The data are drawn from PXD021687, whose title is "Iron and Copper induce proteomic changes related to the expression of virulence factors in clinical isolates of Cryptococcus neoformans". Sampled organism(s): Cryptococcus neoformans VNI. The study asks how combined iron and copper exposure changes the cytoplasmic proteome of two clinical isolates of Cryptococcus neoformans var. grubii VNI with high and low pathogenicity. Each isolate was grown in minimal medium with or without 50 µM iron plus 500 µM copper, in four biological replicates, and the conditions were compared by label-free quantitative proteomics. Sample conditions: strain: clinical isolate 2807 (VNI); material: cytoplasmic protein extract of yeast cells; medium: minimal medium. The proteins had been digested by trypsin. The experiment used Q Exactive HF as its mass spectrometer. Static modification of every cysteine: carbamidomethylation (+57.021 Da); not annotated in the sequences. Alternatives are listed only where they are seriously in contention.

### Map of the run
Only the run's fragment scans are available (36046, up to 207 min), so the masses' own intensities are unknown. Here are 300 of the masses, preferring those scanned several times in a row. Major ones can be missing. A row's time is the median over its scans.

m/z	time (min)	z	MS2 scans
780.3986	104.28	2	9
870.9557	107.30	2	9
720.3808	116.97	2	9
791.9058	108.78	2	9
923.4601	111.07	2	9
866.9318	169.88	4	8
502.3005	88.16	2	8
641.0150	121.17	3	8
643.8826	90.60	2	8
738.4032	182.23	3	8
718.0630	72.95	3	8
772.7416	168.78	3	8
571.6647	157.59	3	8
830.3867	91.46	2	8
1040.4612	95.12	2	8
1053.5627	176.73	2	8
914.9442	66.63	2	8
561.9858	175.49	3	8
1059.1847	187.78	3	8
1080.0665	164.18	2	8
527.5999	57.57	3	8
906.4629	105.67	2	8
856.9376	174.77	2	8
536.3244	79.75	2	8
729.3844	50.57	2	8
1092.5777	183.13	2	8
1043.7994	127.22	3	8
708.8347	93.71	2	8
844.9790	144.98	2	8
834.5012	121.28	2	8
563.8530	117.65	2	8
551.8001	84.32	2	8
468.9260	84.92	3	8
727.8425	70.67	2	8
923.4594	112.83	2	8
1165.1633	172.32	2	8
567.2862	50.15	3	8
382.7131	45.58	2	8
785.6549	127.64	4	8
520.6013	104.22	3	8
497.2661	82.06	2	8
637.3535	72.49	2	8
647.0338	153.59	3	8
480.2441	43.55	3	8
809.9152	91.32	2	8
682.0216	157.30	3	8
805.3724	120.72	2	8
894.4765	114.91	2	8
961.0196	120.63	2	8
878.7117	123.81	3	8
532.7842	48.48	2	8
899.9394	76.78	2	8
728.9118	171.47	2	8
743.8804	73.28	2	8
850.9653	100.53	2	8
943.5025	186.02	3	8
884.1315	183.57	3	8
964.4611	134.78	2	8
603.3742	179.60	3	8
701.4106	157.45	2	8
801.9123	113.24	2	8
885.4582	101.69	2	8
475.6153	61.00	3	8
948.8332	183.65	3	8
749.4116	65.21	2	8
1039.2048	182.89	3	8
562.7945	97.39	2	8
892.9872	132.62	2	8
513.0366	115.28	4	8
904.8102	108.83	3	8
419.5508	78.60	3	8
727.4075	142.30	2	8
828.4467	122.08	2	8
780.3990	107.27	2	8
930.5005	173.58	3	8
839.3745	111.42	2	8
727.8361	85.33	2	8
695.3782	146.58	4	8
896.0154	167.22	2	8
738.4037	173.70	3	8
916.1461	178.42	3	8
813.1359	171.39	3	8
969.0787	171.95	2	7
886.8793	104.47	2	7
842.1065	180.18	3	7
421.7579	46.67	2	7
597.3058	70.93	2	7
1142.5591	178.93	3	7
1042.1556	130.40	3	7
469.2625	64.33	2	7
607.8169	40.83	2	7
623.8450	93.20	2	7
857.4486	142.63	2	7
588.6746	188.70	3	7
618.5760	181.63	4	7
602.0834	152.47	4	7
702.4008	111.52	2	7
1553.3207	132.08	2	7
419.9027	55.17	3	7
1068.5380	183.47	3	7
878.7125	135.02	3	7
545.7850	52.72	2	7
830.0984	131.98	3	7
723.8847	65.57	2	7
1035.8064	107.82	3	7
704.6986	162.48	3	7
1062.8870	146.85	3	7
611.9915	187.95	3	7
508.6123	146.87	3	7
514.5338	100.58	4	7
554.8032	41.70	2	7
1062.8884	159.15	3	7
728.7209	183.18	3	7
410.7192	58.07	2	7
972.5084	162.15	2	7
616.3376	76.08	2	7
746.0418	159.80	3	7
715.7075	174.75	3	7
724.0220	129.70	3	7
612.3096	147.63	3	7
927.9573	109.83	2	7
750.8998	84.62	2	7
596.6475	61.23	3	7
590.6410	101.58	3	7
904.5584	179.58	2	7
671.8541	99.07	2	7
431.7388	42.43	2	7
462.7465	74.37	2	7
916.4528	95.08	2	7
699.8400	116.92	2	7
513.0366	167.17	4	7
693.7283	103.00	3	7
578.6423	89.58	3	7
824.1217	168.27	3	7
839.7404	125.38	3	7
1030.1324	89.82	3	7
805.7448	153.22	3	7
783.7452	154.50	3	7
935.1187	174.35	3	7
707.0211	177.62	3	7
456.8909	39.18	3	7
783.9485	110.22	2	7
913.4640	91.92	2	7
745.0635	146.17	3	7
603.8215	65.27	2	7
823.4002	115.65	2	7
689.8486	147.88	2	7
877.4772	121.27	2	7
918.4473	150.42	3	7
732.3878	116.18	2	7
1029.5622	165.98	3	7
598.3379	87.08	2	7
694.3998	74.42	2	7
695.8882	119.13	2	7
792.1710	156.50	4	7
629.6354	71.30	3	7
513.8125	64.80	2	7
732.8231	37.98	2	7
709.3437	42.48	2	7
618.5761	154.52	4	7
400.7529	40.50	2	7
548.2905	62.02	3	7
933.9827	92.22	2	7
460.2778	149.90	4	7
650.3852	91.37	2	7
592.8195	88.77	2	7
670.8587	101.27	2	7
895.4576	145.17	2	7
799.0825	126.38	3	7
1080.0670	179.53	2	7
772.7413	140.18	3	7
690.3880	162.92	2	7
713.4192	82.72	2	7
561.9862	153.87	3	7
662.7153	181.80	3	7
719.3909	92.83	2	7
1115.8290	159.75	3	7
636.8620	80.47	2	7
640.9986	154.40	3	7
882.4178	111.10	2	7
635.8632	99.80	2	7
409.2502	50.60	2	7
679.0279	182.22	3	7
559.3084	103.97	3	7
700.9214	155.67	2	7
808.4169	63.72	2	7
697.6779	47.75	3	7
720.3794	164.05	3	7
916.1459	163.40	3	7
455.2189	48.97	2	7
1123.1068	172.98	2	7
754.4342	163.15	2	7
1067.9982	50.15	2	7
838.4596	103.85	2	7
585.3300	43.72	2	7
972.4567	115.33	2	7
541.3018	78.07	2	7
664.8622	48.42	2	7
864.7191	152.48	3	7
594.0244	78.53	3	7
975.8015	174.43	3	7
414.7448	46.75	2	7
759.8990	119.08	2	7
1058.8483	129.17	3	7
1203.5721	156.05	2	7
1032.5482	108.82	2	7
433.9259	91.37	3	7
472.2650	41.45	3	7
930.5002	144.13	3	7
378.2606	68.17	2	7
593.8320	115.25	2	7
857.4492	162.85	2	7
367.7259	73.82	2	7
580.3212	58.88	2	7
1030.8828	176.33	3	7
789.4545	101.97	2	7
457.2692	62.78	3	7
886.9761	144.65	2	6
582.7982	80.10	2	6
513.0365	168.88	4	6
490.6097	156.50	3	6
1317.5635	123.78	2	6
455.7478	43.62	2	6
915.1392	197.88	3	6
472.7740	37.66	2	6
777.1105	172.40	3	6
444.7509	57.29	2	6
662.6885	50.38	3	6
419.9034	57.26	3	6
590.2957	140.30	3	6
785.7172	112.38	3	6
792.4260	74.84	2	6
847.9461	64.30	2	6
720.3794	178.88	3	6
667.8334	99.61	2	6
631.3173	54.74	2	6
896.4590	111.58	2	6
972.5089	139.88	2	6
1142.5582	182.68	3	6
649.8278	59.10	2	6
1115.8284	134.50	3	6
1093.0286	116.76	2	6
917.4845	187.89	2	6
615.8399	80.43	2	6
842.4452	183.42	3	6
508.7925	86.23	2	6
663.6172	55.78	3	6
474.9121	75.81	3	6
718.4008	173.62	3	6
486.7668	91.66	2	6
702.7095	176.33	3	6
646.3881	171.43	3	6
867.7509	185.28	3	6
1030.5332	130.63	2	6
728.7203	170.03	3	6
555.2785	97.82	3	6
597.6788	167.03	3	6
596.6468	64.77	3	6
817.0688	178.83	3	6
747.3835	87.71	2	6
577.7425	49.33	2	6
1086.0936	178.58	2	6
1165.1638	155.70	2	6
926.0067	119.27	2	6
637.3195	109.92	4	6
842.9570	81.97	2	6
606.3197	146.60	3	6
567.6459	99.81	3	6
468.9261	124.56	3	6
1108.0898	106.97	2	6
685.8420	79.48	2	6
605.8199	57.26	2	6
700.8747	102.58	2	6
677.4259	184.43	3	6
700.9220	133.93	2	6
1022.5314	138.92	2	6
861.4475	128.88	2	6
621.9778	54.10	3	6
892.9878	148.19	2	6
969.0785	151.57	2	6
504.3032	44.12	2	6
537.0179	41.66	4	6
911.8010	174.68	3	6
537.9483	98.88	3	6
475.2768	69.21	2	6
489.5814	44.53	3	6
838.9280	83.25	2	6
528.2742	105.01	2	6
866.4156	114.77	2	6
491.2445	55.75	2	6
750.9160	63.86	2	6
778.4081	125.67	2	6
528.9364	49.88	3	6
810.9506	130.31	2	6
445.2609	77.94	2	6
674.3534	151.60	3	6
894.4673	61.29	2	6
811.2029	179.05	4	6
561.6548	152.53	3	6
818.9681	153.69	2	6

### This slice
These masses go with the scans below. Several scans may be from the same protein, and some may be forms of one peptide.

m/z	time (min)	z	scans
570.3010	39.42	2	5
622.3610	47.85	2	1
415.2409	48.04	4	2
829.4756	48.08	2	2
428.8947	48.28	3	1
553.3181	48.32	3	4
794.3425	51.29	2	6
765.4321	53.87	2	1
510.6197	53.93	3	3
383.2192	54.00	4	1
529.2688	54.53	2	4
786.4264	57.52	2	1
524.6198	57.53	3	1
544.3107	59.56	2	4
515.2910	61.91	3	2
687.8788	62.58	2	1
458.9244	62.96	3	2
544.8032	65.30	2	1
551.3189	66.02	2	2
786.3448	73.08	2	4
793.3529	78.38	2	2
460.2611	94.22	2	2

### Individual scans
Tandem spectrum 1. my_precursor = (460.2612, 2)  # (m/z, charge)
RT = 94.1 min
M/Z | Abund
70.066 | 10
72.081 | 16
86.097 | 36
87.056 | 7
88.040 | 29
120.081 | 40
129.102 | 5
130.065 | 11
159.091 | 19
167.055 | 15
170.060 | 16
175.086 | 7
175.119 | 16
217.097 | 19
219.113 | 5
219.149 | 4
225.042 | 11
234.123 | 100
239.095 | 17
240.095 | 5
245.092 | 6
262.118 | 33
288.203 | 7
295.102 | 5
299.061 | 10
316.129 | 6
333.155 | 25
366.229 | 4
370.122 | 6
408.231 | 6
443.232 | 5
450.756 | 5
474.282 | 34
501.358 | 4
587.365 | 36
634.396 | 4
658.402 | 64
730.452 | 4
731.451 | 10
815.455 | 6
Peptide: NFAIWLR
Reliability: secure, 99%
Other contenders: -
Protein: 60S ribosomal protein L20 (CNAG_04726, J9VTC1)
Peaks accounted for: [(86.097, "immonium L/I"), (87.056, "a1"), (120.081, "immonium F"), (159.091, "immonium W"), (175.119, "y1"), (219.113, "internal FA"), (234.123, "a2"), (245.092, "b2-NH3"), (262.118, "b2"), (288.203, "y2"), (316.129, "b3-NH3"), (333.155, "b3"), (474.282, "y3"), (587.365, "y4"), (658.402, "y5")]

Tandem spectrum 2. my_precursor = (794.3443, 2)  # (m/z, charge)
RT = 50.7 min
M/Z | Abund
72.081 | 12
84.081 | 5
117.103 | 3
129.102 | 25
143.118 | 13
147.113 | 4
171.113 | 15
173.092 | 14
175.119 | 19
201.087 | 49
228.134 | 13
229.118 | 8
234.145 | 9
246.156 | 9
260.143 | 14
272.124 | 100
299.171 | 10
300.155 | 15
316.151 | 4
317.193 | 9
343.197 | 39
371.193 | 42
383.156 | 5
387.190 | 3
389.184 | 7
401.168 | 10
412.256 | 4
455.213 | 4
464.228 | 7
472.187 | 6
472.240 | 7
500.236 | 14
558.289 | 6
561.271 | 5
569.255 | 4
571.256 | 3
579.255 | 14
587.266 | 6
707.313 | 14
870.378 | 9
Peptide: AEAVESMYQDM(ox)AAR
Reliability: secure, 99%
Other contenders: -
Protein: 60S ribosomal protein L20 (CNAG_04726, J9VTC1)
Peaks accounted for: [(72.081, "immonium V"), (143.118, "internal AV-CO"), (171.113, "internal AV"), (173.092, "a2"), (175.119, "y1"), (201.087, "b2"), (229.118, "internal VE"), (246.156, "y2"), (272.124, "b3"), (300.155, "internal EAV"), (316.151, "internal VES"), (317.193, "y3"), (343.197, "a4"), (371.193, "b4"), (387.190, "internal AVES"), (464.228, "y4"), (472.240, "a5"), (500.236, "b5"), (569.255, "b6-H2O"), (579.255, "y5"), (587.266, "b6"), (707.313, "y6"), (870.378, "y7")]

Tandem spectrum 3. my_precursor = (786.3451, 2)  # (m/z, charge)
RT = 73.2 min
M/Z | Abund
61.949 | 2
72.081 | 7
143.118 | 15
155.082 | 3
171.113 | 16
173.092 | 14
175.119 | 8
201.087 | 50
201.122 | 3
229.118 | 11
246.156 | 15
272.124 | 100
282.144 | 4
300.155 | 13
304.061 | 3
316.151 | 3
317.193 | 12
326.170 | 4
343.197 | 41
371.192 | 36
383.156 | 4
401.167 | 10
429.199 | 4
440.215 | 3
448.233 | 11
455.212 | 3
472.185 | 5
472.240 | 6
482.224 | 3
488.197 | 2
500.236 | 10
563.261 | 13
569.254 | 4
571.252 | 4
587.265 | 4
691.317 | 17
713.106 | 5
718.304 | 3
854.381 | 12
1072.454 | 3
Against scan 2, this peptide measures about 16.00 Da lighter. The peaks in common include that scan's b2, b3, b4, b5, b6, y1, y2 and y3. Moved by the same mass: scan 2's y4 to 448.233, y5 to 563.261, y6 to 691.317, y7 to 854.381.
Peptide: AEAVESMYQDMAAR
Reliability: secure, 99%
Other contenders: -
Protein: 60S ribosomal protein L20 (CNAG_04726, J9VTC1)
Peaks accounted for: [(72.081, "immonium V"), (143.118, "internal AV-CO"), (171.113, "internal AV"), (173.092, "a2"), (175.119, "y1"), (201.087, "b2"), (201.122, "internal VE-CO"), (229.118, "internal VE"), (246.156, "y2"), (272.124, "b3"), (282.144, "internal EAV-H2O"), (300.155, "internal EAV"), (316.151, "internal VES"), (317.193, "y3"), (343.197, "a4"), (371.192, "b4"), (429.199, "internal EAVE"), (448.233, "y4"), (472.240, "a5"), (482.224, "b5-H2O"), (500.236, "b5"), (563.261, "y5"), (569.254, "b6-H2O"), (587.265, "b6"), (691.317, "y6"), (718.304, "b7"), (854.381, "y7"), (1072.454, "y9")]

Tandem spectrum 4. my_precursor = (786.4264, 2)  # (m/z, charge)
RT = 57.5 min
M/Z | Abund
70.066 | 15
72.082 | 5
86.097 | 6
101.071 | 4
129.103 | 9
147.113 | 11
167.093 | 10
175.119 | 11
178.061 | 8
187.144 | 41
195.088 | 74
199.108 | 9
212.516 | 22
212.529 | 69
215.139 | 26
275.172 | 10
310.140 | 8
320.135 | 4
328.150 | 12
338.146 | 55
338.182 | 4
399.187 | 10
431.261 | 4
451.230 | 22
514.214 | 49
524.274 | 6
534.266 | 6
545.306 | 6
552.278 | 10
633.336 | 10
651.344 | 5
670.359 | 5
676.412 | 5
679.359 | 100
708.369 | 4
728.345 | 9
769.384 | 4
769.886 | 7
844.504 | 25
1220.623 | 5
Peptide: TLPTEADPAPKLYR
Reliability: probable, 90%
Other contenders: -
Protein: 60S ribosomal protein L20 (CNAG_04726, J9VTC1)
Peaks accounted for: [(70.066, "immonium P"), (86.097, "immonium L/I"), (175.119, "y1"), (187.144, "a2"), (215.139, "b2"), (310.140, "internal PTE-H2O"), (328.150, "internal PTE"), (338.182, "y2"), (399.187, "internal PTEA"), (514.214, "internal PTEAD"), (524.274, "b5-H2O"), (670.359, "y12-H2O^2+"), (676.412, "y5"), (679.359, "y12^2+"), (728.345, "b7"), (844.504, "y7")]

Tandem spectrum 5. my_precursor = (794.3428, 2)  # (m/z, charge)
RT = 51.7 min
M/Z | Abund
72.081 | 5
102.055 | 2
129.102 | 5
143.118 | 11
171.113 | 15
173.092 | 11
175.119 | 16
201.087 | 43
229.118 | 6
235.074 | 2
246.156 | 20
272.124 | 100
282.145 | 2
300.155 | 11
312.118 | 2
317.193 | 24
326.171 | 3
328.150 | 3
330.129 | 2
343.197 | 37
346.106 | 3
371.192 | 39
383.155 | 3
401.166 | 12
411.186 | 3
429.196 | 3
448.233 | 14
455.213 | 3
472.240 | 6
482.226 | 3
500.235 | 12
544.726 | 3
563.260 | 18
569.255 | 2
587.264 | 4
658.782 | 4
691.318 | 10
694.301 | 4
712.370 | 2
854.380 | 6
Same precursor as scan 2. A modification may sit on another residue here, which would move the fragments between the two sites. The peaks in common include scan 2's b2, b3, b4, b5, b6, y1, y2 and y3.
Peptide: AEAVESM(ox)YQDMAAR
Reliability: secure, 99%
Other contenders: -
Protein: 60S ribosomal protein L20 (CNAG_04726, J9VTC1)
Peaks accounted for: [(72.081, "immonium V"), (102.055, "immonium E"), (143.118, "internal AV-CO"), (171.113, "internal AV"), (173.092, "a2"), (175.119, "y1"), (201.087, "b2"), (229.118, "internal VE"), (235.074, "internal SM(ox)"), (246.156, "y2"), (272.124, "b3"), (282.145, "internal EAV-H2O"), (300.155, "internal EAV"), (317.193, "y3"), (343.197, "a4"), (371.192, "b4"), (429.196, "internal EAVE"), (448.233, "y4"), (472.240, "a5"), (482.226, "b5-H2O"), (500.235, "b5"), (544.726, "y9^2+"), (563.260, "y5"), (569.255, "b6-H2O"), (587.264, "b6"), (658.782, "y11^2+"), (691.318, "y6"), (694.301, "y12^2+"), (854.380, "y7")]

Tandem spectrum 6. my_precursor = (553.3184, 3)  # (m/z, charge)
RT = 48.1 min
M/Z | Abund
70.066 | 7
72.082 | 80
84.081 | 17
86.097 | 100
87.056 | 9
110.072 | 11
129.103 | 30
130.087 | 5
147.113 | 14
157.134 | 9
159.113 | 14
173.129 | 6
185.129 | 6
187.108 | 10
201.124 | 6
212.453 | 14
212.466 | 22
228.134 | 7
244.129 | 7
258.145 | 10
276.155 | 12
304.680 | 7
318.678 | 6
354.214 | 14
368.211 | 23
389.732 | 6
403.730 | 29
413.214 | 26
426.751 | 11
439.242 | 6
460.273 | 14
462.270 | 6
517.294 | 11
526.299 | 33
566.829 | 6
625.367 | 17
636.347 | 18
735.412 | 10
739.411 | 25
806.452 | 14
Peptide: KAHGEIVALNVIHEK
Reliability: secure, 99%
Other contenders: -
Protein: 60S ribosomal protein L20 (CNAG_04726, J9VTC1)
Peaks accounted for: [(72.082, "immonium V"), (84.081, "immonium K-NH3"), (86.097, "immonium L/I"), (87.056, "immonium N"), (110.072, "immonium H"), (129.103, "y1-H2O"), (130.087, "y1-NH3"), (147.113, "y1"), (157.134, "internal AL-CO"), (185.129, "internal AL"), (228.134, "internal LN"), (258.145, "y2-H2O"), (276.155, "y2"), (318.678, "b6^2+"), (368.211, "b7^2+"), (403.730, "b8^2+"), (413.214, "y3"), (426.751, "y7^2+"), (460.273, "b9^2+"), (462.270, "y8^2+"), (517.294, "b10^2+"), (526.299, "y4"), (566.829, "b11^2+"), (625.367, "y5"), (636.347, "b6"), (735.412, "b7"), (739.411, "y6"), (806.452, "b8")]

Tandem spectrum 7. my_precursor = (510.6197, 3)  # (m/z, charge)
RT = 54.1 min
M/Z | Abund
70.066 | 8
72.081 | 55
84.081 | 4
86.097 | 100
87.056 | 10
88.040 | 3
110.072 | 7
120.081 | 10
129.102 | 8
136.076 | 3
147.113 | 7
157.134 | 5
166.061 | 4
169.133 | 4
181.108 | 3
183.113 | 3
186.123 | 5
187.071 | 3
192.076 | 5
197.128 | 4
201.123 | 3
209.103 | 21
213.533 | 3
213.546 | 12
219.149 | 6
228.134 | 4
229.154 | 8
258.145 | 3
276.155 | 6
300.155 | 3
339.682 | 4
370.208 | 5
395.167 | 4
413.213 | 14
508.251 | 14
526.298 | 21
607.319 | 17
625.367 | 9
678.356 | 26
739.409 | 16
Against scan 6, this peptide measures about 128.10 Da lighter. Shared peaks include that scan's y1, y2, y3, y4, y5 and y6. Shifted by that mass, divided by the ion's charge: scan 6's b6 to 508.251 (b5 here), b7 to 607.319 (b6 here), b8 to 678.356 (b7 here), b8^2+ to 339.682 (b7^2+ here).
Peptide: AHGEIVALNVIHEK
Reliability: secure, 99%
Other contenders: -
Protein: 60S ribosomal protein L20 (CNAG_04726, J9VTC1)
Peaks accounted for: [(72.081, "immonium V"), (84.081, "immonium K-NH3"), (86.097, "immonium L/I"), (87.056, "immonium N"), (110.072, "immonium H"), (129.102, "y1-H2O"), (147.113, "y1"), (181.108, "a2"), (187.071, "internal GE"), (209.103, "b2"), (228.134, "internal LN"), (258.145, "y2-H2O"), (276.155, "y2"), (300.155, "internal GEI"), (339.682, "b7^2+"), (370.208, "y6^2+"), (395.167, "b4"), (413.213, "y3"), (508.251, "b5"), (526.298, "y4"), (607.319, "b6"), (625.367, "y5"), (678.356, "b7"), (739.409, "y6")]

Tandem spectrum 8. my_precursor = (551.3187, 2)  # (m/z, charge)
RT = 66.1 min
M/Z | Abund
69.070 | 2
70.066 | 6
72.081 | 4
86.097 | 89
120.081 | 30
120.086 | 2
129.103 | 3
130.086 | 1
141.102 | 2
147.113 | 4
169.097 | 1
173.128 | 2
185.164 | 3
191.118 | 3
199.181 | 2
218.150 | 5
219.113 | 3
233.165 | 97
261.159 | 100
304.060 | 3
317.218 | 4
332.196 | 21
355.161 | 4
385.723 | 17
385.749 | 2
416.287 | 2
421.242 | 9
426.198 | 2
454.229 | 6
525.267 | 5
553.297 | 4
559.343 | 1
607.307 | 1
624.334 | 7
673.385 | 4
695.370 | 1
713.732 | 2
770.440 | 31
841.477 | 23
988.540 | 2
Peptide: IFAPNE(me)VVAK
Reliability: probable, 90%
Other contenders: -
Protein: 60S ribosomal protein L20 (CNAG_04726, J9VTC1)
Peaks accounted for: [(70.066, "immonium P"), (72.081, "immonium V"), (86.097, "immonium L/I"), (120.081, "immonium F"), (129.103, "y1-H2O"), (130.086, "y1-NH3"), (141.102, "internal AP-CO"), (147.113, "y1"), (169.097, "internal AP"), (191.118, "internal FA-CO"), (218.150, "y2"), (219.113, "internal FA"), (233.165, "a2"), (261.159, "b2"), (317.218, "y3"), (332.196, "b3"), (355.161, "internal PNE(me)"), (385.723, "y7^2+"), (416.287, "y4"), (421.242, "y8^2+"), (426.198, "internal APNE(me)"), (454.229, "internal PNE(me)V"), (553.297, "internal PNE(me)VV"), (559.343, "y5"), (624.334, "internal PNE(me)VVA"), (673.385, "y6"), (770.440, "y7"), (841.477, "y8"), (988.540, "y9")]

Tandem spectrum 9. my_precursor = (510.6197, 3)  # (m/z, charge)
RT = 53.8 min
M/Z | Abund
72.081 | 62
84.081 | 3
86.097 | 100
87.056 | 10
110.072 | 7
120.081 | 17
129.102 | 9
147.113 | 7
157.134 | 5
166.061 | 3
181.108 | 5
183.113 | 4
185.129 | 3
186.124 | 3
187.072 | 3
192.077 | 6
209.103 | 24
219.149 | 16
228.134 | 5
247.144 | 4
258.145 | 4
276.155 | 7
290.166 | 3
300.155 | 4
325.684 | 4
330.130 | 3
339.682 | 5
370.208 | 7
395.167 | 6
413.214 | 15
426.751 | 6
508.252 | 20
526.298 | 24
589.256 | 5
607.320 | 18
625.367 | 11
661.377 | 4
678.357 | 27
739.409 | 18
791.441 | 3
The same precursor as scan 7 and at about the same time. The peaks in common include that scan's b7^2+, y1, y2, y3, y4, y5, y6 and y6^2+.
Peptide: AHGEIVALNVIHEK
Reliability: secure, 99%
Other contenders: -
Protein: 60S ribosomal protein L20 (CNAG_04726, J9VTC1)
Peaks accounted for: [(72.081, "immonium V"), (84.081, "immonium K-NH3"), (86.097, "immonium L/I"), (87.056, "immonium N"), (110.072, "immonium H"), (129.102, "y1-H2O"), (147.113, "y1"), (157.134, "internal AL-CO"), (181.108, "a2"), (185.129, "internal AL"), (187.072, "internal GE"), (209.103, "b2"), (228.134, "internal LN"), (258.145, "y2-H2O"), (276.155, "y2"), (300.155, "internal GEI"), (339.682, "b7^2+"), (370.208, "y6^2+"), (395.167, "b4"), (413.214, "y3"), (426.751, "y7^2+"), (508.252, "b5"), (526.298, "y4"), (607.320, "b6"), (625.367, "y5"), (661.377, "y12^2+"), (678.357, "b7"), (739.409, "y6"), (791.441, "b8")]

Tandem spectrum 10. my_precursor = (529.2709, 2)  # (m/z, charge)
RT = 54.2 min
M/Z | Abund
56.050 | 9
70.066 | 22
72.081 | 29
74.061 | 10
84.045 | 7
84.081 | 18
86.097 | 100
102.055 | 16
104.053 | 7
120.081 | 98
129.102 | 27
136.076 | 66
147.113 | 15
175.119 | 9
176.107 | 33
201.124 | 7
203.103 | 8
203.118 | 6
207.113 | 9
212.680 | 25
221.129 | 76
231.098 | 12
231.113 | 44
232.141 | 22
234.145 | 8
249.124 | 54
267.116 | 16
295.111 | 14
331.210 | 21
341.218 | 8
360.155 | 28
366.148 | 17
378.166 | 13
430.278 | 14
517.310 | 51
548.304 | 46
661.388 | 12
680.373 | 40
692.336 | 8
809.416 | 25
Peptide: FTEYSVVGR
Reliability: secure, 99%
Other contenders: -
Protein: 60S ribosomal protein L20 (CNAG_04726, J9VTC1)
Peaks accounted for: [(72.081, "immonium V"), (74.061, "immonium T"), (84.045, "immonium E-H2O"), (102.055, "immonium E"), (120.081, "immonium F"), (136.076, "immonium Y"), (175.119, "y1"), (203.103, "internal TE-CO"), (221.129, "a2"), (231.098, "internal TE"), (231.113, "b2-H2O"), (232.141, "y2"), (249.124, "b2"), (331.210, "y3"), (360.155, "b3-H2O"), (378.166, "b3"), (430.278, "y4"), (517.310, "y5"), (680.373, "y6"), (809.416, "y7")]

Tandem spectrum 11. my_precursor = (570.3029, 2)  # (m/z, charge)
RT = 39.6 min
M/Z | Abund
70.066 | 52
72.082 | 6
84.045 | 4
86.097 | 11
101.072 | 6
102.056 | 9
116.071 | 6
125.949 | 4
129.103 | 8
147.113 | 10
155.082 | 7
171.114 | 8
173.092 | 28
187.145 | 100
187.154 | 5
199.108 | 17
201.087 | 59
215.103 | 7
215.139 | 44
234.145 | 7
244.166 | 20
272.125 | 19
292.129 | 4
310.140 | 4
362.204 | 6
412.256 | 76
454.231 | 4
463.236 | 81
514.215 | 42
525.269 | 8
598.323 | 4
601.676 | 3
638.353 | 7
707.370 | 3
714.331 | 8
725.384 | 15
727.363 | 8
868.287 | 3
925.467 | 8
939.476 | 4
Compared with scan 4, this peptide measures about 432.25 Da lighter. Recurring here: that scan's b2. Shifted by that mass, divided by the ion's charge: that scan's y5 to 244.166 (y2 here), y7 to 412.256 (y4 here), y12^2+ to 463.236 (y9^2+ here).
Peptide: TLPTEADPAPK
Reliability: secure, 99%
Other contenders: -
Protein: 60S ribosomal protein L20 (CNAG_04726, J9VTC1)
Peaks accounted for: [(70.066, "immonium P"), (84.045, "immonium E-H2O"), (86.097, "immonium L/I"), (102.056, "immonium E"), (129.103, "y1-H2O"), (147.113, "y1"), (171.114, "internal PT-CO"), (173.092, "internal EA-CO"), (187.145, "a2"), (199.108, "internal PT"), (201.087, "internal EA"), (215.139, "b2"), (244.166, "y2"), (412.256, "y4"), (454.231, "y9-H2O^2+"), (463.236, "y9^2+"), (514.215, "internal PTEAD"), (598.323, "y6"), (727.363, "y7"), (925.467, "y9")]

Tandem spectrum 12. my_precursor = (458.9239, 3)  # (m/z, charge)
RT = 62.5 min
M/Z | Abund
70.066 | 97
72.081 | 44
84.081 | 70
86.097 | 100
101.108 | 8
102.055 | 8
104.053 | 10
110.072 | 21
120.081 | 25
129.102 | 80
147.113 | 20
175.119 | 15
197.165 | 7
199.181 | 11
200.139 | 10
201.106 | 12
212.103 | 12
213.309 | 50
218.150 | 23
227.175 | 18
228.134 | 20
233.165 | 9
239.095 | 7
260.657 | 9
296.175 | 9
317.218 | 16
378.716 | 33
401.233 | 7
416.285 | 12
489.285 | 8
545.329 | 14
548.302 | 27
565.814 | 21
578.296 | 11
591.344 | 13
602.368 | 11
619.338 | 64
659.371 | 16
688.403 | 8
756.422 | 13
Compared with scan 8, this peptide measures about 273.13 Da heavier. The peaks in common include scan 8's y1, y2, y3 and y4.
Peptide: MRIFAPNEVVAK
Reliability: secure, 99%
Other contenders: -
Protein: 60S ribosomal protein L20 (CNAG_04726, J9VTC1)
Peaks accounted for: [(70.066, "immonium P"), (72.081, "immonium V"), (84.081, "immonium K-NH3"), (86.097, "immonium L/I"), (101.108, "immonium K"), (102.055, "immonium E"), (104.053, "immonium M"), (120.081, "immonium F"), (129.102, "y1-H2O"), (147.113, "y1"), (200.139, "y2-H2O"), (212.103, "internal PN"), (218.150, "y2"), (317.218, "y3"), (378.716, "y7^2+"), (401.233, "b3"), (416.285, "y4"), (545.329, "y5"), (548.302, "b4"), (591.344, "a5"), (619.338, "b5"), (659.371, "y6"), (756.422, "y7")]

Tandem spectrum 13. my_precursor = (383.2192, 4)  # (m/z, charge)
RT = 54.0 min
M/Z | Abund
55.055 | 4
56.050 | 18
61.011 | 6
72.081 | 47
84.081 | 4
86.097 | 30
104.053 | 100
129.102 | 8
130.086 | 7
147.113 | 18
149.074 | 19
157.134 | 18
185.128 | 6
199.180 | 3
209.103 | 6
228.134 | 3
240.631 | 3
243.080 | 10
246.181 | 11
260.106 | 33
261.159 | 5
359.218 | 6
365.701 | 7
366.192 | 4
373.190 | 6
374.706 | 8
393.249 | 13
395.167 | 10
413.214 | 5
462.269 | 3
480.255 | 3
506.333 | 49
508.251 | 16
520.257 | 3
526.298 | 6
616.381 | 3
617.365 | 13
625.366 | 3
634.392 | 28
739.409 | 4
Same neutral mass as scan 7, at another charge and at about the same time. Recurring here: scan 7's b2, b4, b5, y1, y3, y4, y5 and y6.
Peptide: AHGEIVALNVIHEK
Reliability: probable, 90%
Other contenders: -
Protein: 60S ribosomal protein L20 (CNAG_04726, J9VTC1)
Peaks accounted for: [(72.081, "immonium V"), (84.081, "immonium K-NH3"), (86.097, "immonium L/I"), (129.102, "y1-H2O"), (130.086, "y1-NH3"), (147.113, "y1"), (209.103, "b2"), (395.167, "b4"), (413.214, "y3"), (462.269, "y8^2+"), (480.255, "a5"), (508.251, "b5"), (526.298, "y4"), (625.366, "y5"), (739.409, "y6")]

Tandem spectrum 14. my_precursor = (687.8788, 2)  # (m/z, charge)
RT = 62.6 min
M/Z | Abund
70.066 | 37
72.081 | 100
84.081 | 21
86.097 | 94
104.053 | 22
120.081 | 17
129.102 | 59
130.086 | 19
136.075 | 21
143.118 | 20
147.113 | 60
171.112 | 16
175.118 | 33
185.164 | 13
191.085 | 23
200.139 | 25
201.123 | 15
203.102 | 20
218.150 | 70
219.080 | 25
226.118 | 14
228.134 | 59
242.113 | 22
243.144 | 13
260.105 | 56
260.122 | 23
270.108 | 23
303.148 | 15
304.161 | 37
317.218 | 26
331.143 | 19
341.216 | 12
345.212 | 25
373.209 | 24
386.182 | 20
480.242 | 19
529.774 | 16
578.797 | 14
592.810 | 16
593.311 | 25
The same neutral mass as scan 12, in a different charge state and at about the same time. Shared peaks include scan 12's y1, y2 and y3.
Peptide: MRIFAPNEVVAK
Reliability: probable, 90%
Other contenders: -
Protein: 60S ribosomal protein L20 (CNAG_04726, J9VTC1)
Peaks accounted for: [(70.066, "immonium P"), (72.081, "immonium V"), (84.081, "immonium K-NH3"), (86.097, "immonium L/I"), (104.053, "immonium M"), (120.081, "immonium F"), (129.102, "y1-H2O"), (130.086, "y1-NH3"), (143.118, "internal VA-CO"), (147.113, "y1"), (171.112, "internal VA"), (200.139, "y2-H2O"), (201.123, "y2-NH3"), (218.150, "y2"), (317.218, "y3"), (480.242, "b8^2+"), (529.774, "b9^2+")]

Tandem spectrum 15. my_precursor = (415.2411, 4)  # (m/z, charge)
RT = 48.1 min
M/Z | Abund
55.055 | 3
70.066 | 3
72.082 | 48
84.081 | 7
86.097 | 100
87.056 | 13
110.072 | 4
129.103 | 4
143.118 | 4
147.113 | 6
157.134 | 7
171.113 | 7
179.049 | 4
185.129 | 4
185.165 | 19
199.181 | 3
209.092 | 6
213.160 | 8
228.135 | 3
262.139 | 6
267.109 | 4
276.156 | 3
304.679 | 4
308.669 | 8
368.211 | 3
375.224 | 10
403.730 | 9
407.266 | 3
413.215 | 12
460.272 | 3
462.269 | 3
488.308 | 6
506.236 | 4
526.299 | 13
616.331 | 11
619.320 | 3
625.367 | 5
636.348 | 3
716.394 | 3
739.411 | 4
The same neutral mass as scan 6, in a different charge state and at about the same time. Recurring here: scan 6's b9^2+, y1, y2, y3, y4, y5, y6 and y8^2+.
Peptide: KAHGEIVALNVIHEK
Reliability: secure, 99%
Other contenders: -
Protein: 60S ribosomal protein L20 (CNAG_04726, J9VTC1)
Peaks accounted for: [(72.082, "immonium V"), (84.081, "immonium K-NH3"), (86.097, "immonium L/I"), (87.056, "immonium N"), (110.072, "immonium H"), (129.103, "y1-H2O"), (143.118, "internal VA-CO"), (147.113, "y1"), (157.134, "internal AL-CO"), (171.113, "internal VA"), (185.129, "internal AL"), (185.165, "internal IV-CO"), (213.160, "internal IV"), (228.135, "internal LN"), (267.109, "internal HE"), (276.156, "y2"), (368.211, "b7^2+"), (403.730, "b8^2+"), (413.215, "y3"), (460.272, "b9^2+"), (462.269, "y8^2+"), (506.236, "b5-NH3"), (526.299, "y4"), (619.320, "b6-NH3"), (625.367, "y5"), (636.348, "b6"), (739.411, "y6")]

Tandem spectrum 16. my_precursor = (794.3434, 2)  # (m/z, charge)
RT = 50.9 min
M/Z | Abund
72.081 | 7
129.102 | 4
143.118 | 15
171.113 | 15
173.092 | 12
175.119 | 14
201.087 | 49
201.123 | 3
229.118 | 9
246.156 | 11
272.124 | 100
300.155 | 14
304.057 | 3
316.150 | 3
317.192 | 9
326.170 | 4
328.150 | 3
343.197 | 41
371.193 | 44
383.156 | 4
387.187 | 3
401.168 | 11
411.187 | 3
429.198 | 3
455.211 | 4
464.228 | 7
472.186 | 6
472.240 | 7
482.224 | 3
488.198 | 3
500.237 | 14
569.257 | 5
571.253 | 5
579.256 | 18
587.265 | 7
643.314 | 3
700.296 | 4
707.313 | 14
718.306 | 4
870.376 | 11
Same precursor as scan 5. A modification may sit on another residue here, which would move the fragments between the two sites. Shared peaks include that scan's b2, b3, b4, b5, b6, y1, y2 and y3.
Peptide: AEAVESMYQDM(ox)AAR
Reliability: secure, 99%
Other contenders: -
Protein: 60S ribosomal protein L20 (CNAG_04726, J9VTC1)
Peaks accounted for: [(72.081, "immonium V"), (143.118, "internal AV-CO"), (171.113, "internal AV"), (173.092, "a2"), (175.119, "y1"), (201.087, "b2"), (201.123, "internal VE-CO"), (229.118, "internal VE"), (246.156, "y2"), (272.124, "b3"), (300.155, "internal EAV"), (316.150, "internal VES"), (317.192, "y3"), (343.197, "a4"), (371.193, "b4"), (387.187, "internal AVES"), (429.198, "internal EAVE"), (464.228, "y4"), (472.240, "a5"), (482.224, "b5-H2O"), (500.237, "b5"), (569.257, "b6-H2O"), (579.256, "y5"), (587.265, "b6"), (643.314, "y6-CH4SO"), (700.296, "b7-H2O"), (707.313, "y6"), (718.306, "b7"), (870.376, "y7")]

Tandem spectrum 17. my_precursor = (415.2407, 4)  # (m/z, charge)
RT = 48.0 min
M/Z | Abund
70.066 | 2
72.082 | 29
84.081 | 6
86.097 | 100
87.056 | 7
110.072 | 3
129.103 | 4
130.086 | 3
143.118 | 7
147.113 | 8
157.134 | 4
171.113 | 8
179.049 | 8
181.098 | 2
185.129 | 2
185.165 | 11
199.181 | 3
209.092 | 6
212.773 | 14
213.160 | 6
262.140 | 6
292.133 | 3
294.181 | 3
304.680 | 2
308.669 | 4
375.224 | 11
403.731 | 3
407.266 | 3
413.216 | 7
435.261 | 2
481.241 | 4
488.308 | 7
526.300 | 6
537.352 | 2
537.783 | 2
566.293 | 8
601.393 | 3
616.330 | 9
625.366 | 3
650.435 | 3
Same neutral mass as scan 6, in a different charge state and at about the same time. The peaks in common include scan 6's b8^2+, y1, y3, y4 and y5.
Peptide: KAHGEIVALNVIHEK
Reliability: probable, 90%
Other contenders: -
Protein: 60S ribosomal protein L20 (CNAG_04726, J9VTC1)
Peaks accounted for: [(72.082, "immonium V"), (84.081, "immonium K-NH3"), (86.097, "immonium L/I"), (87.056, "immonium N"), (110.072, "immonium H"), (129.103, "y1-H2O"), (130.086, "y1-NH3"), (143.118, "internal VA-CO"), (147.113, "y1"), (157.134, "internal AL-CO"), (171.113, "internal VA"), (185.129, "internal AL"), (185.165, "internal IV-CO"), (213.160, "internal IV"), (403.731, "b8^2+"), (413.216, "y3"), (526.300, "y4"), (625.366, "y5")]

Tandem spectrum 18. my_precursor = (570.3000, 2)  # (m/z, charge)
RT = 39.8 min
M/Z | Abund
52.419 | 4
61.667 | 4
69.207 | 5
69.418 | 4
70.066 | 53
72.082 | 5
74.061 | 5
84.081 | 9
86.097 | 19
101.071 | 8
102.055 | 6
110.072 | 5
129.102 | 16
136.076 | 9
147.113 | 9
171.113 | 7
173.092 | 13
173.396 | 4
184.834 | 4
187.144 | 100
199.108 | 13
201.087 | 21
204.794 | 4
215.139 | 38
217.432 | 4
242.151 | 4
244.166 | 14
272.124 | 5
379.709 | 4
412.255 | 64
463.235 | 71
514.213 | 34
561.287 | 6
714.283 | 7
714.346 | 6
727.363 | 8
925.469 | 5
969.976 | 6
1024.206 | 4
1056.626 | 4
Same precursor as scan 11 and at about the same time. Shared peaks include scan 11's b2, y1, y2, y4, y7, y9 and y9^2+.
Peptide: TLPTEADPAPK
Reliability: secure, 99%
Other contenders: -
Protein: 60S ribosomal protein L20 (CNAG_04726, J9VTC1)
Peaks accounted for: [(70.066, "immonium P"), (74.061, "a1"), (84.081, "immonium K-NH3"), (86.097, "immonium L/I"), (102.055, "immonium E"), (129.102, "y1-H2O"), (147.113, "y1"), (171.113, "internal PT-CO"), (173.092, "internal EA-CO"), (187.144, "a2"), (199.108, "internal PT"), (201.087, "internal EA"), (215.139, "b2"), (244.166, "y2"), (412.255, "y4"), (463.235, "y9^2+"), (514.213, "internal PTEAD"), (727.363, "y7"), (925.469, "y9")]

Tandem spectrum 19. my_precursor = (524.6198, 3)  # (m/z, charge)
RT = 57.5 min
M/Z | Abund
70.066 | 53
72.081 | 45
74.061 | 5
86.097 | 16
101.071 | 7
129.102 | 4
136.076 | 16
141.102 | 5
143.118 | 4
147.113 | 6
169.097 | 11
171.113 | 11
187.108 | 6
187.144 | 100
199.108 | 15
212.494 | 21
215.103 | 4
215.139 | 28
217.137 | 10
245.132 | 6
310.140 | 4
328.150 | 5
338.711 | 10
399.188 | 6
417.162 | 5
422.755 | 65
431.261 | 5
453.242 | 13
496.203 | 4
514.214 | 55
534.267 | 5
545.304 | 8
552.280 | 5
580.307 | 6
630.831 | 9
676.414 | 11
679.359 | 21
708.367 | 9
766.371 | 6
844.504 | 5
The same neutral mass as scan 4, at another charge and at about the same time. Shared peaks include scan 4's b2, y5, y7 and y12^2+.
Peptide: TLPTEADPAPKLYR
Reliability: probable, 90%
Other contenders: -
Protein: 60S ribosomal protein L20 (CNAG_04726, J9VTC1)
Peaks accounted for: [(70.066, "immonium P"), (74.061, "a1"), (86.097, "immonium L/I"), (136.076, "immonium Y"), (141.102, "internal PA-CO"), (169.097, "internal PA"), (171.113, "internal PT-CO"), (187.144, "a2"), (199.108, "internal PT"), (215.139, "b2"), (310.140, "internal PTE-H2O"), (328.150, "internal PTE"), (338.711, "y5^2+"), (399.188, "internal PTEA"), (417.162, "internal TEAD"), (422.755, "y7^2+"), (453.242, "y12^3+"), (514.214, "internal PTEAD"), (580.307, "y10^2+"), (630.831, "y11^2+"), (676.414, "y5"), (679.359, "y12^2+"), (844.504, "y7")]

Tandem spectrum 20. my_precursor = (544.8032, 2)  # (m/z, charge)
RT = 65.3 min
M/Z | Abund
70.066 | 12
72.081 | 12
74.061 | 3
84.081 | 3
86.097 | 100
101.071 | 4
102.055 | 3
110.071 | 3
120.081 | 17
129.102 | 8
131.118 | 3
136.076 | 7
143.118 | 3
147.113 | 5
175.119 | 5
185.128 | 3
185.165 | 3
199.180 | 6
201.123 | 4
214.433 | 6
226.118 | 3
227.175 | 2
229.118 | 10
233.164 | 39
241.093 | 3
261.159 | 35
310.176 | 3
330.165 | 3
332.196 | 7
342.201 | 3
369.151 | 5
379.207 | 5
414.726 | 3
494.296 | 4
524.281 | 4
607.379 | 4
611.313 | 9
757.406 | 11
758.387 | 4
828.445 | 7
Peptide: no peptide assigned

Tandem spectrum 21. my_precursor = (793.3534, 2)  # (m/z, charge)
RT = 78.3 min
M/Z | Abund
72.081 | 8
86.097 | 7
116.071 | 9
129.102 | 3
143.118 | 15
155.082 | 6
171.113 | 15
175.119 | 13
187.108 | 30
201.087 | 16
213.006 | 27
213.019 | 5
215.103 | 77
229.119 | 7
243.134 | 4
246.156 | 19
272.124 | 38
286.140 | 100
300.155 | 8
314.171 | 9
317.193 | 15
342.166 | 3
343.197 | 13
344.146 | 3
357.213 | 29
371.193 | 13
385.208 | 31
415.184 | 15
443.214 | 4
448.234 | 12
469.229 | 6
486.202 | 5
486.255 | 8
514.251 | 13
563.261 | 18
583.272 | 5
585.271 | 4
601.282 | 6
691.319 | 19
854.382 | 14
Against scan 3, the neutral mass is about 14.02 Da heavier. Recurring here: scan 3's y1, y2, y3, y4, y5, y6 and y7. Moved by the same mass: that scan's b2 to 215.103, b3 to 286.140, b4 to 385.208, b5 to 514.251, b6 to 601.282.
Peptide: AE(me)AVESMYQDMAAR
Reliability: favoured, 65%
Other contenders: AEAVE(me)SMYQDMAAR [outside chance, 25%]
The doubt is over which residue is modified.
Protein: 60S ribosomal protein L20 (CNAG_04726, J9VTC1)
Fragments explained for the first candidate: [(72.081, "immonium V"), (143.118, "internal AV-CO"), (171.113, "internal AV"), (175.119, "y1"), (187.108, "a2"), (215.103, "b2"), (229.119, "internal VE"), (246.156, "y2"), (286.140, "b3"), (300.155, "internal AVE"), (314.171, "internal E(me)AV"), (317.193, "y3"), (357.213, "a4"), (385.208, "b4"), (443.214, "internal E(me)AVE"), (448.234, "y4"), (486.255, "a5"), (514.251, "b5"), (563.261, "y5"), (583.272, "b6-H2O"), (601.282, "b6"), (691.319, "y6"), (854.382, "y7")]

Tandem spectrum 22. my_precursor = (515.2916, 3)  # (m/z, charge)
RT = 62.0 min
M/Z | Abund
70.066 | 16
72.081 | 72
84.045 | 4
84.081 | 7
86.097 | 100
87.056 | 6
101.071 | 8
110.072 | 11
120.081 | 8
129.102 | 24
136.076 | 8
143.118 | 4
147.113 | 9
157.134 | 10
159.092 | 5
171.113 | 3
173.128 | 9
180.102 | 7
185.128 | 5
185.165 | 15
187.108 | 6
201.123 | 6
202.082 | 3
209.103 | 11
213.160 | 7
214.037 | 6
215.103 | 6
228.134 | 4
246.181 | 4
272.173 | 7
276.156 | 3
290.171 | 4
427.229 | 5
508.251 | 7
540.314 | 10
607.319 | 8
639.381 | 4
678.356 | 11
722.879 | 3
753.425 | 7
Against scan 13, the neutral mass is about 14.01 Da heavier. The peaks in common include scan 13's b2, b5 and y1. Shifted by that mass: scan 13's y3 to 427.229, y4 to 540.314, y5 to 639.381, y6 to 753.425.
Peptide: AHGEIVALNVIHE(me)K
Reliability: probable, 90%
Other contenders: -
Protein: 60S ribosomal protein L20 (CNAG_04726, J9VTC1)
Peaks accounted for: [(72.081, "immonium V"), (84.045, "immonium E-H2O"), (84.081, "immonium K-NH3"), (86.097, "immonium L/I"), (87.056, "immonium N"), (110.072, "immonium H"), (129.102, "y1-H2O"), (143.118, "internal VA-CO"), (147.113, "y1"), (157.134, "internal AL-CO"), (171.113, "internal VA"), (185.128, "internal AL"), (185.165, "internal IV-CO"), (209.103, "b2"), (213.160, "internal IV"), (228.134, "internal LN"), (290.171, "y2"), (427.229, "y3"), (508.251, "b5"), (540.314, "y4"), (607.319, "b6"), (639.381, "y5"), (678.356, "b7"), (753.425, "y6")]

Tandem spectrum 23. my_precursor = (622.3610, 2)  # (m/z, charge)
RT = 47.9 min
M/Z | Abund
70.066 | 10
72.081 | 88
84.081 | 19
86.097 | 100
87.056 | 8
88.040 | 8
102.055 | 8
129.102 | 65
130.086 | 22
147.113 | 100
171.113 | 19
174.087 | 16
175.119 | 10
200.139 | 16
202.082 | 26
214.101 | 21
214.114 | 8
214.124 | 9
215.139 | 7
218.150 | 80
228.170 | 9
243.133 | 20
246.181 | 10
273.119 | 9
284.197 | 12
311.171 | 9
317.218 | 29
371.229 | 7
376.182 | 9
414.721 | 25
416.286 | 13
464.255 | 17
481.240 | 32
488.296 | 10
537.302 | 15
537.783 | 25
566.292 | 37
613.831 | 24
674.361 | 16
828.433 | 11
Against scan 14, this peptide measures about 131.04 Da lighter. Shared peaks include that scan's y1, y2 and y3. Shifted by that mass, divided by the ion's charge: that scan's b8^2+ to 414.721 (b7^2+ here), b9^2+ to 464.255 (b8^2+ here).
Peptide: RIFAPNEVVAK
Reliability: secure, 99%
Other contenders: -
Protein: 60S ribosomal protein L20 (CNAG_04726, J9VTC1)
Peaks accounted for: [(70.066, "immonium P"), (72.081, "immonium V"), (84.081, "immonium K-NH3"), (86.097, "immonium L/I"), (87.056, "immonium N"), (102.055, "immonium E"), (129.102, "y1-H2O"), (130.086, "y1-NH3"), (147.113, "y1"), (171.113, "internal VA"), (200.139, "y2-H2O"), (218.150, "y2"), (317.218, "y3"), (414.721, "b7^2+"), (416.286, "y4"), (464.255, "b8^2+"), (488.296, "b4"), (828.433, "b7")]

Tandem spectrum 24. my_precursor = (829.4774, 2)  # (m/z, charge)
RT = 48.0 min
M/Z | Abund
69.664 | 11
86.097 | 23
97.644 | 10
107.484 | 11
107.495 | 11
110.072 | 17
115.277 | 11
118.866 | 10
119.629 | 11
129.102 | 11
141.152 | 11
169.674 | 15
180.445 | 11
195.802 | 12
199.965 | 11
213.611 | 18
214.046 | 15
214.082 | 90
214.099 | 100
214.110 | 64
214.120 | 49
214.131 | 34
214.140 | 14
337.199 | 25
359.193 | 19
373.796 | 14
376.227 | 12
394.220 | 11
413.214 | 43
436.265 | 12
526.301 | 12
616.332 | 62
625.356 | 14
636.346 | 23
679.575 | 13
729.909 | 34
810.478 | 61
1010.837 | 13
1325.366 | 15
Same neutral mass as scan 15, in a different charge state and at about the same time. The peaks in common include scan 15's b6, y3 and y4.
Peptide: KAHGEIVALNVIHEK
Reliability: probable, 90%
Other contenders: -
Protein: 60S ribosomal protein L20 (CNAG_04726, J9VTC1)
Peaks accounted for: [(86.097, "immonium L/I"), (110.072, "immonium H"), (129.102, "y1-H2O"), (337.199, "b3"), (394.220, "b4"), (413.214, "y3"), (526.301, "y4"), (636.346, "b6"), (729.909, "y13^2+")]

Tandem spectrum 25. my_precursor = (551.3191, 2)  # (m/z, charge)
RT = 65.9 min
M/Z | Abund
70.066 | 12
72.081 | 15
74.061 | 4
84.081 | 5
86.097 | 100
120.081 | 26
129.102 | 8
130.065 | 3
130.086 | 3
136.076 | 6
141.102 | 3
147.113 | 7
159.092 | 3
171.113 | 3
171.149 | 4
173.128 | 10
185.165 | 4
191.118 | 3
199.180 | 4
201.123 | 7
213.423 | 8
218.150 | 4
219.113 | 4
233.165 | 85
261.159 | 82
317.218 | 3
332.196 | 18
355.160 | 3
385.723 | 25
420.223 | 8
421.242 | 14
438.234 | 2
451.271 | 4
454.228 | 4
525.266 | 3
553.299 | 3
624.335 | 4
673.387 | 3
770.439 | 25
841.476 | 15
The same precursor as scan 8 and at about the same time. Recurring here: that scan's y1, y2, y3, y6, y7, y7^2+, y8 and y8^2+.
Peptide: IFAPNE(me)VVAK
Reliability: probable, 85%
Other contenders: -
Protein: 60S ribosomal protein L20 (CNAG_04726, J9VTC1)
Peaks accounted for: [(70.066, "immonium P"), (72.081, "immonium V"), (84.081, "immonium K-NH3"), (86.097, "immonium L/I"), (120.081, "immonium F"), (129.102, "y1-H2O"), (130.086, "y1-NH3"), (147.113, "y1"), (171.113, "internal VA"), (191.118, "internal FA-CO"), (201.123, "y2-NH3"), (218.150, "y2"), (219.113, "internal FA"), (233.165, "a2"), (261.159, "b2"), (317.218, "y3"), (332.196, "b3"), (355.160, "internal PNE(me)"), (385.723, "y7^2+"), (421.242, "y8^2+"), (454.228, "internal PNE(me)V"), (553.299, "internal PNE(me)VV"), (624.335, "internal PNE(me)VVA"), (673.387, "y6"), (770.439, "y7"), (841.476, "y8")]

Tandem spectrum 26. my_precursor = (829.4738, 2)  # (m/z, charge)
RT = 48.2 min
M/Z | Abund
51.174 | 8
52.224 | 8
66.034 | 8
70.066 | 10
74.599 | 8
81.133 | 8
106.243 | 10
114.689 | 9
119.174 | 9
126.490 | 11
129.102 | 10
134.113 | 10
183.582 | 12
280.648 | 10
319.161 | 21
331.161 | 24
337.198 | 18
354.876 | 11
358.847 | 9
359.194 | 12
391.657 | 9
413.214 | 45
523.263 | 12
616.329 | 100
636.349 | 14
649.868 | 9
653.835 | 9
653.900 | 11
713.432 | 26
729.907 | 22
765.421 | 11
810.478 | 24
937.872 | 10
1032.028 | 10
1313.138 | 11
Same precursor as scan 24 and at about the same time. Shared peaks include scan 24's b3, b6, y3 and y13^2+.
Peptide: KAHGEIVALNVIHEK
Reliability: probable, 90%
Other contenders: -
Protein: 60S ribosomal protein L20 (CNAG_04726, J9VTC1)
Peaks accounted for: [(129.102, "y1-H2O"), (337.198, "b3"), (413.214, "y3"), (523.263, "b5"), (636.349, "b6"), (729.907, "y13^2+"), (765.421, "y14^2+")]

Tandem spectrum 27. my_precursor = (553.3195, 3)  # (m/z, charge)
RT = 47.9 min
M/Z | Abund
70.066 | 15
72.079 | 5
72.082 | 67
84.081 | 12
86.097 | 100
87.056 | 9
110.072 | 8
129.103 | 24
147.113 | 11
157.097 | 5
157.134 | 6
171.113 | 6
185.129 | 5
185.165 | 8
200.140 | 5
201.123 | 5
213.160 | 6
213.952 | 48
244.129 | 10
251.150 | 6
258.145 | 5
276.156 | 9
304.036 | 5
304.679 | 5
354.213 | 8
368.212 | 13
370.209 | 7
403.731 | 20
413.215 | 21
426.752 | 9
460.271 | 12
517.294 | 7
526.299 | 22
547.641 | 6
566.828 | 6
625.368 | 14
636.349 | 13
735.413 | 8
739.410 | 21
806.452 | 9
The same neutral mass as scan 15, in a different charge state and at about the same time. Recurring here: scan 15's b8^2+, b9^2+, y1, y2, y3, y4, y5 and y6.
Peptide: KAHGEIVALNVIHEK
Reliability: secure, 99%
Other contenders: -
Protein: 60S ribosomal protein L20 (CNAG_04726, J9VTC1)
Peaks accounted for: [(72.082, "immonium V"), (84.081, "immonium K-NH3"), (86.097, "immonium L/I"), (87.056, "immonium N"), (110.072, "immonium H"), (129.103, "y1-H2O"), (147.113, "y1"), (157.134, "internal AL-CO"), (171.113, "internal VA"), (185.129, "internal AL"), (185.165, "internal IV-CO"), (200.140, "b2"), (213.160, "internal IV"), (251.150, "internal IH"), (258.145, "y2-H2O"), (276.156, "y2"), (368.212, "b7^2+"), (370.209, "y6^2+"), (403.731, "b8^2+"), (413.215, "y3"), (426.752, "y7^2+"), (460.271, "b9^2+"), (517.294, "b10^2+"), (526.299, "y4"), (547.641, "parent-NH3^3+"), (566.828, "b11^2+"), (625.368, "y5"), (636.349, "b6"), (735.413, "b7"), (739.410, "y6"), (806.452, "b8")]

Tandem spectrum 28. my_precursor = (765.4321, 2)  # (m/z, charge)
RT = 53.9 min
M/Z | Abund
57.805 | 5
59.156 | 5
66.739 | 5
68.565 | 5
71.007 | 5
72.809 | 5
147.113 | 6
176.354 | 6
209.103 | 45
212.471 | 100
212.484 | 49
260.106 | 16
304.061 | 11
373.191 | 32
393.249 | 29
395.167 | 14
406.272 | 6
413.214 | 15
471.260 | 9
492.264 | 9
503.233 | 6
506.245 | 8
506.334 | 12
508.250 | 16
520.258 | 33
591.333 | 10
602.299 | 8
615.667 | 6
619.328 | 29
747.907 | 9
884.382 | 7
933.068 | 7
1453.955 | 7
The same neutral mass as scan 13, at another charge and at about the same time. Shared peaks include scan 13's b2, b4, b5, y1 and y3.
Peptide: AHGEIVALNVIHEK
Reliability: favoured, 65%
Other contenders: -
Protein: 60S ribosomal protein L20 (CNAG_04726, J9VTC1), if the peptide is right
Peaks accounted for: [(147.113, "y1"), (209.103, "b2"), (395.167, "b4"), (413.214, "y3"), (508.250, "b5")]

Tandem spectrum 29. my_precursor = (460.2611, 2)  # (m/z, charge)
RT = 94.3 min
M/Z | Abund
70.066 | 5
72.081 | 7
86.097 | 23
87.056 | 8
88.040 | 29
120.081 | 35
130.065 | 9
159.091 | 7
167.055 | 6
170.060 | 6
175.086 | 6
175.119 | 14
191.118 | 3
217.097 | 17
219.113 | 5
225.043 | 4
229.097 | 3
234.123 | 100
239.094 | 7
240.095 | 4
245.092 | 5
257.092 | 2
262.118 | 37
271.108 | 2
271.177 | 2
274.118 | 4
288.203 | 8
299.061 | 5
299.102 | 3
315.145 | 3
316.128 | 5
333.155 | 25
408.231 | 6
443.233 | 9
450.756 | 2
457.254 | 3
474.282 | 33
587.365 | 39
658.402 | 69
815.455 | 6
Same precursor as scan 1 and at about the same time. The peaks in common include that scan's b2, b3, y1, y2, y3, y4 and y5.
Peptide: NFAIWLR
Reliability: secure, 99%
Other contenders: -
Protein: 60S ribosomal protein L20 (CNAG_04726, J9VTC1)
Peaks accounted for: [(86.097, "immonium L/I"), (87.056, "a1"), (120.081, "immonium F"), (159.091, "immonium W"), (175.119, "y1"), (191.118, "internal FA-CO"), (219.113, "internal FA"), (234.123, "a2"), (245.092, "b2-NH3"), (262.118, "b2"), (271.177, "y2-NH3"), (288.203, "y2"), (315.145, "b3-H2O"), (316.128, "b3-NH3"), (333.155, "b3"), (457.254, "y3-NH3"), (474.282, "y3"), (587.365, "y4"), (658.402, "y5")]

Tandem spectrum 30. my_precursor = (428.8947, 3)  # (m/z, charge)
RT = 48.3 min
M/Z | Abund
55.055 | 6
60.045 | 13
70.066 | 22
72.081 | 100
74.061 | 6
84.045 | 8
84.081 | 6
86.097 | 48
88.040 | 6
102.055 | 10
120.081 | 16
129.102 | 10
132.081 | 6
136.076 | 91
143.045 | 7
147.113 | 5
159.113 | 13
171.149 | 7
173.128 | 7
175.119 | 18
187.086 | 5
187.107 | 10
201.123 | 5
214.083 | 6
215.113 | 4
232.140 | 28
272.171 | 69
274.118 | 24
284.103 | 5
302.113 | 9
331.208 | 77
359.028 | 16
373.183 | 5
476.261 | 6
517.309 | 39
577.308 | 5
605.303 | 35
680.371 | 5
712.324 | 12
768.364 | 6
Compared with scan 10, this peptide measures about 227.14 Da heavier. The peaks in common include that scan's y1, y2, y3, y5 and y6. Shifted by that mass: scan 10's b2 to 476.261 (b4 here), b3 to 605.303 (b5 here).
Peptide: ARFTEYSVVGR
Reliability: secure, 99%
Other contenders: -
Protein: 60S ribosomal protein L20 (CNAG_04726, J9VTC1)
Peaks accounted for: [(60.045, "immonium S"), (72.081, "immonium V"), (74.061, "immonium T"), (84.045, "immonium E-H2O"), (102.055, "immonium E"), (120.081, "immonium F"), (136.076, "immonium Y"), (159.113, "internal SV-CO"), (175.119, "y1"), (187.107, "internal SV"), (215.113, "y2-NH3"), (232.140, "y2"), (331.208, "y3"), (476.261, "b4"), (517.309, "y5"), (577.308, "a5"), (605.303, "b5"), (680.371, "y6"), (768.364, "b6")]

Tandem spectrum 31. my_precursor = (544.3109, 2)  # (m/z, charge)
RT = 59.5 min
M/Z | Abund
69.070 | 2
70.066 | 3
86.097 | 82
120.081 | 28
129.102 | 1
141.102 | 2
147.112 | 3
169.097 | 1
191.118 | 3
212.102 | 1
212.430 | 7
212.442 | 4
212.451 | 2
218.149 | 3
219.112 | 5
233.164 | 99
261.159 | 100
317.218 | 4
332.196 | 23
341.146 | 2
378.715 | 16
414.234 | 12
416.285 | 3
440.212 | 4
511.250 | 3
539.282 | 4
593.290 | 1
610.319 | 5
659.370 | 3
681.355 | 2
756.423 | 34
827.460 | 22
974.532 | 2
Compared with scan 8, this peptide measures about 14.02 Da lighter. The peaks in common include scan 8's b2, b3, y1, y2, y3 and y4. Moved by the same mass, divided by the ion's charge: scan 8's y6 to 659.370, y7 to 756.423, y7^2+ to 378.715, y8 to 827.460, y8^2+ to 414.234.
Peptide: IFAPNEVVAK
Reliability: secure, 99%
Other contenders: -
Protein: 60S ribosomal protein L20 (CNAG_04726, J9VTC1)
Peaks accounted for: [(70.066, "immonium P"), (86.097, "immonium L/I"), (120.081, "immonium F"), (129.102, "y1-H2O"), (141.102, "internal AP-CO"), (147.112, "y1"), (169.097, "internal AP"), (191.118, "internal FA-CO"), (212.102, "internal PN"), (218.149, "y2"), (219.112, "internal FA"), (233.164, "a2"), (261.159, "b2"), (317.218, "y3"), (332.196, "b3"), (341.146, "internal PNE"), (378.715, "y7^2+"), (414.234, "y8^2+"), (416.285, "y4"), (440.212, "internal PNEV"), (539.282, "internal PNEVV"), (610.319, "internal PNEVVA"), (659.370, "y6"), (756.423, "y7"), (827.460, "y8"), (974.532, "y9")]

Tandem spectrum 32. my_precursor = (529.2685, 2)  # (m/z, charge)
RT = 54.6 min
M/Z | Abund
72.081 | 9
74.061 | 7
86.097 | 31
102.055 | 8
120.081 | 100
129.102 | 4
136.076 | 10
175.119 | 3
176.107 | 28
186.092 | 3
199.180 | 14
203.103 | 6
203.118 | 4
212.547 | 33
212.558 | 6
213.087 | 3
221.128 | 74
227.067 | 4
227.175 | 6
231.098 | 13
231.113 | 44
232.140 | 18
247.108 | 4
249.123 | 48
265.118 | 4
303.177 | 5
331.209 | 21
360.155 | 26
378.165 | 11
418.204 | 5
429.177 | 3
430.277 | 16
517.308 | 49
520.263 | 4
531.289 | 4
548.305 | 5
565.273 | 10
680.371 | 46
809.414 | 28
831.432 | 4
Same precursor as scan 10 and at about the same time. Recurring here: that scan's b3, y1, y2, y3, y4, y5, y6 and y7.
Peptide: FTEYSVVGR
Reliability: secure, 99%
Other contenders: -
Protein: 60S ribosomal protein L20 (CNAG_04726, J9VTC1)
Peaks accounted for: [(72.081, "immonium V"), (74.061, "immonium T"), (102.055, "immonium E"), (120.081, "immonium F"), (136.076, "immonium Y"), (175.119, "y1"), (203.103, "internal TE-CO"), (213.087, "internal TE-H2O"), (221.128, "a2"), (231.098, "internal TE"), (231.113, "b2-H2O"), (232.140, "y2"), (249.123, "b2"), (331.209, "y3"), (360.155, "b3-H2O"), (378.165, "b3"), (430.277, "y4"), (517.308, "y5"), (520.263, "parent-H2O^2+"), (680.371, "y6"), (809.414, "y7")]

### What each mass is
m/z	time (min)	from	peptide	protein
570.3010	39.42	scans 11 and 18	TLPTEADPAPK	60S ribosomal protein L20 (J9VTC1)
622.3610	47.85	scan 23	RIFAPNEVVAK	60S ribosomal protein L20 (J9VTC1)
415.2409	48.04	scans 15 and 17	KAHGEIVALNVIHEK	60S ribosomal protein L20 (J9VTC1)
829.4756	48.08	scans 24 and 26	KAHGEIVALNVIHEK	60S ribosomal protein L20 (J9VTC1)
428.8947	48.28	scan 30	ARFTEYSVVGR	60S ribosomal protein L20 (J9VTC1)
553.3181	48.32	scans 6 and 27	KAHGEIVALNVIHEK	60S ribosomal protein L20 (J9VTC1)
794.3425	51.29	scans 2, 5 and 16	AEAVESMYQDM(ox)AAR	60S ribosomal protein L20 (J9VTC1)
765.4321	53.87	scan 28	AHGEIVALNVIHEK (uncertain)	60S ribosomal protein L20 (J9VTC1), if the peptide is right
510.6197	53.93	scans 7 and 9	AHGEIVALNVIHEK	60S ribosomal protein L20 (J9VTC1)
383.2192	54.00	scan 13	AHGEIVALNVIHEK	60S ribosomal protein L20 (J9VTC1)
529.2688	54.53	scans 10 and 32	FTEYSVVGR	60S ribosomal protein L20 (J9VTC1)
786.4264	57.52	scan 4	TLPTEADPAPKLYR	60S ribosomal protein L20 (J9VTC1)
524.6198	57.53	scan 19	TLPTEADPAPKLYR	60S ribosomal protein L20 (J9VTC1)
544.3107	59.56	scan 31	IFAPNEVVAK	60S ribosomal protein L20 (J9VTC1)
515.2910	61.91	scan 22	AHGEIVALNVIHE(me)K	60S ribosomal protein L20 (J9VTC1)
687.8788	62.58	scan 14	MRIFAPNEVVAK	60S ribosomal protein L20 (J9VTC1)
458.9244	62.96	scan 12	MRIFAPNEVVAK	60S ribosomal protein L20 (J9VTC1)
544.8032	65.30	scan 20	unlabelled	-
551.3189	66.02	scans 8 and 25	IFAPNE(me)VVAK	60S ribosomal protein L20 (J9VTC1)
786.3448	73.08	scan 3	AEAVESMYQDMAAR	60S ribosomal protein L20 (J9VTC1)
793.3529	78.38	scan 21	AE(me)AVESMYQDMAAR (site uncertain)	60S ribosomal protein L20 (J9VTC1)
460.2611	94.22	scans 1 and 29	NFAIWLR	60S ribosomal protein L20 (J9VTC1)

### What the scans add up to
- Scans 1, 2, 3, 4, 5, 6, 7, 8, 9, 10, 11, 12, 13, 14, 15, 16, 17, 18, 19, 21, 22, 23, 24, 25, 26, 27, 29, 30, 31 and 32: 11 peptides of 60S ribosomal protein L20 (CNAG_04726, J9VTC1). These scans cover residues 2-38, 53-67, 74-80 and 100-113 of its 172 residues. Scan 28 may belong here too.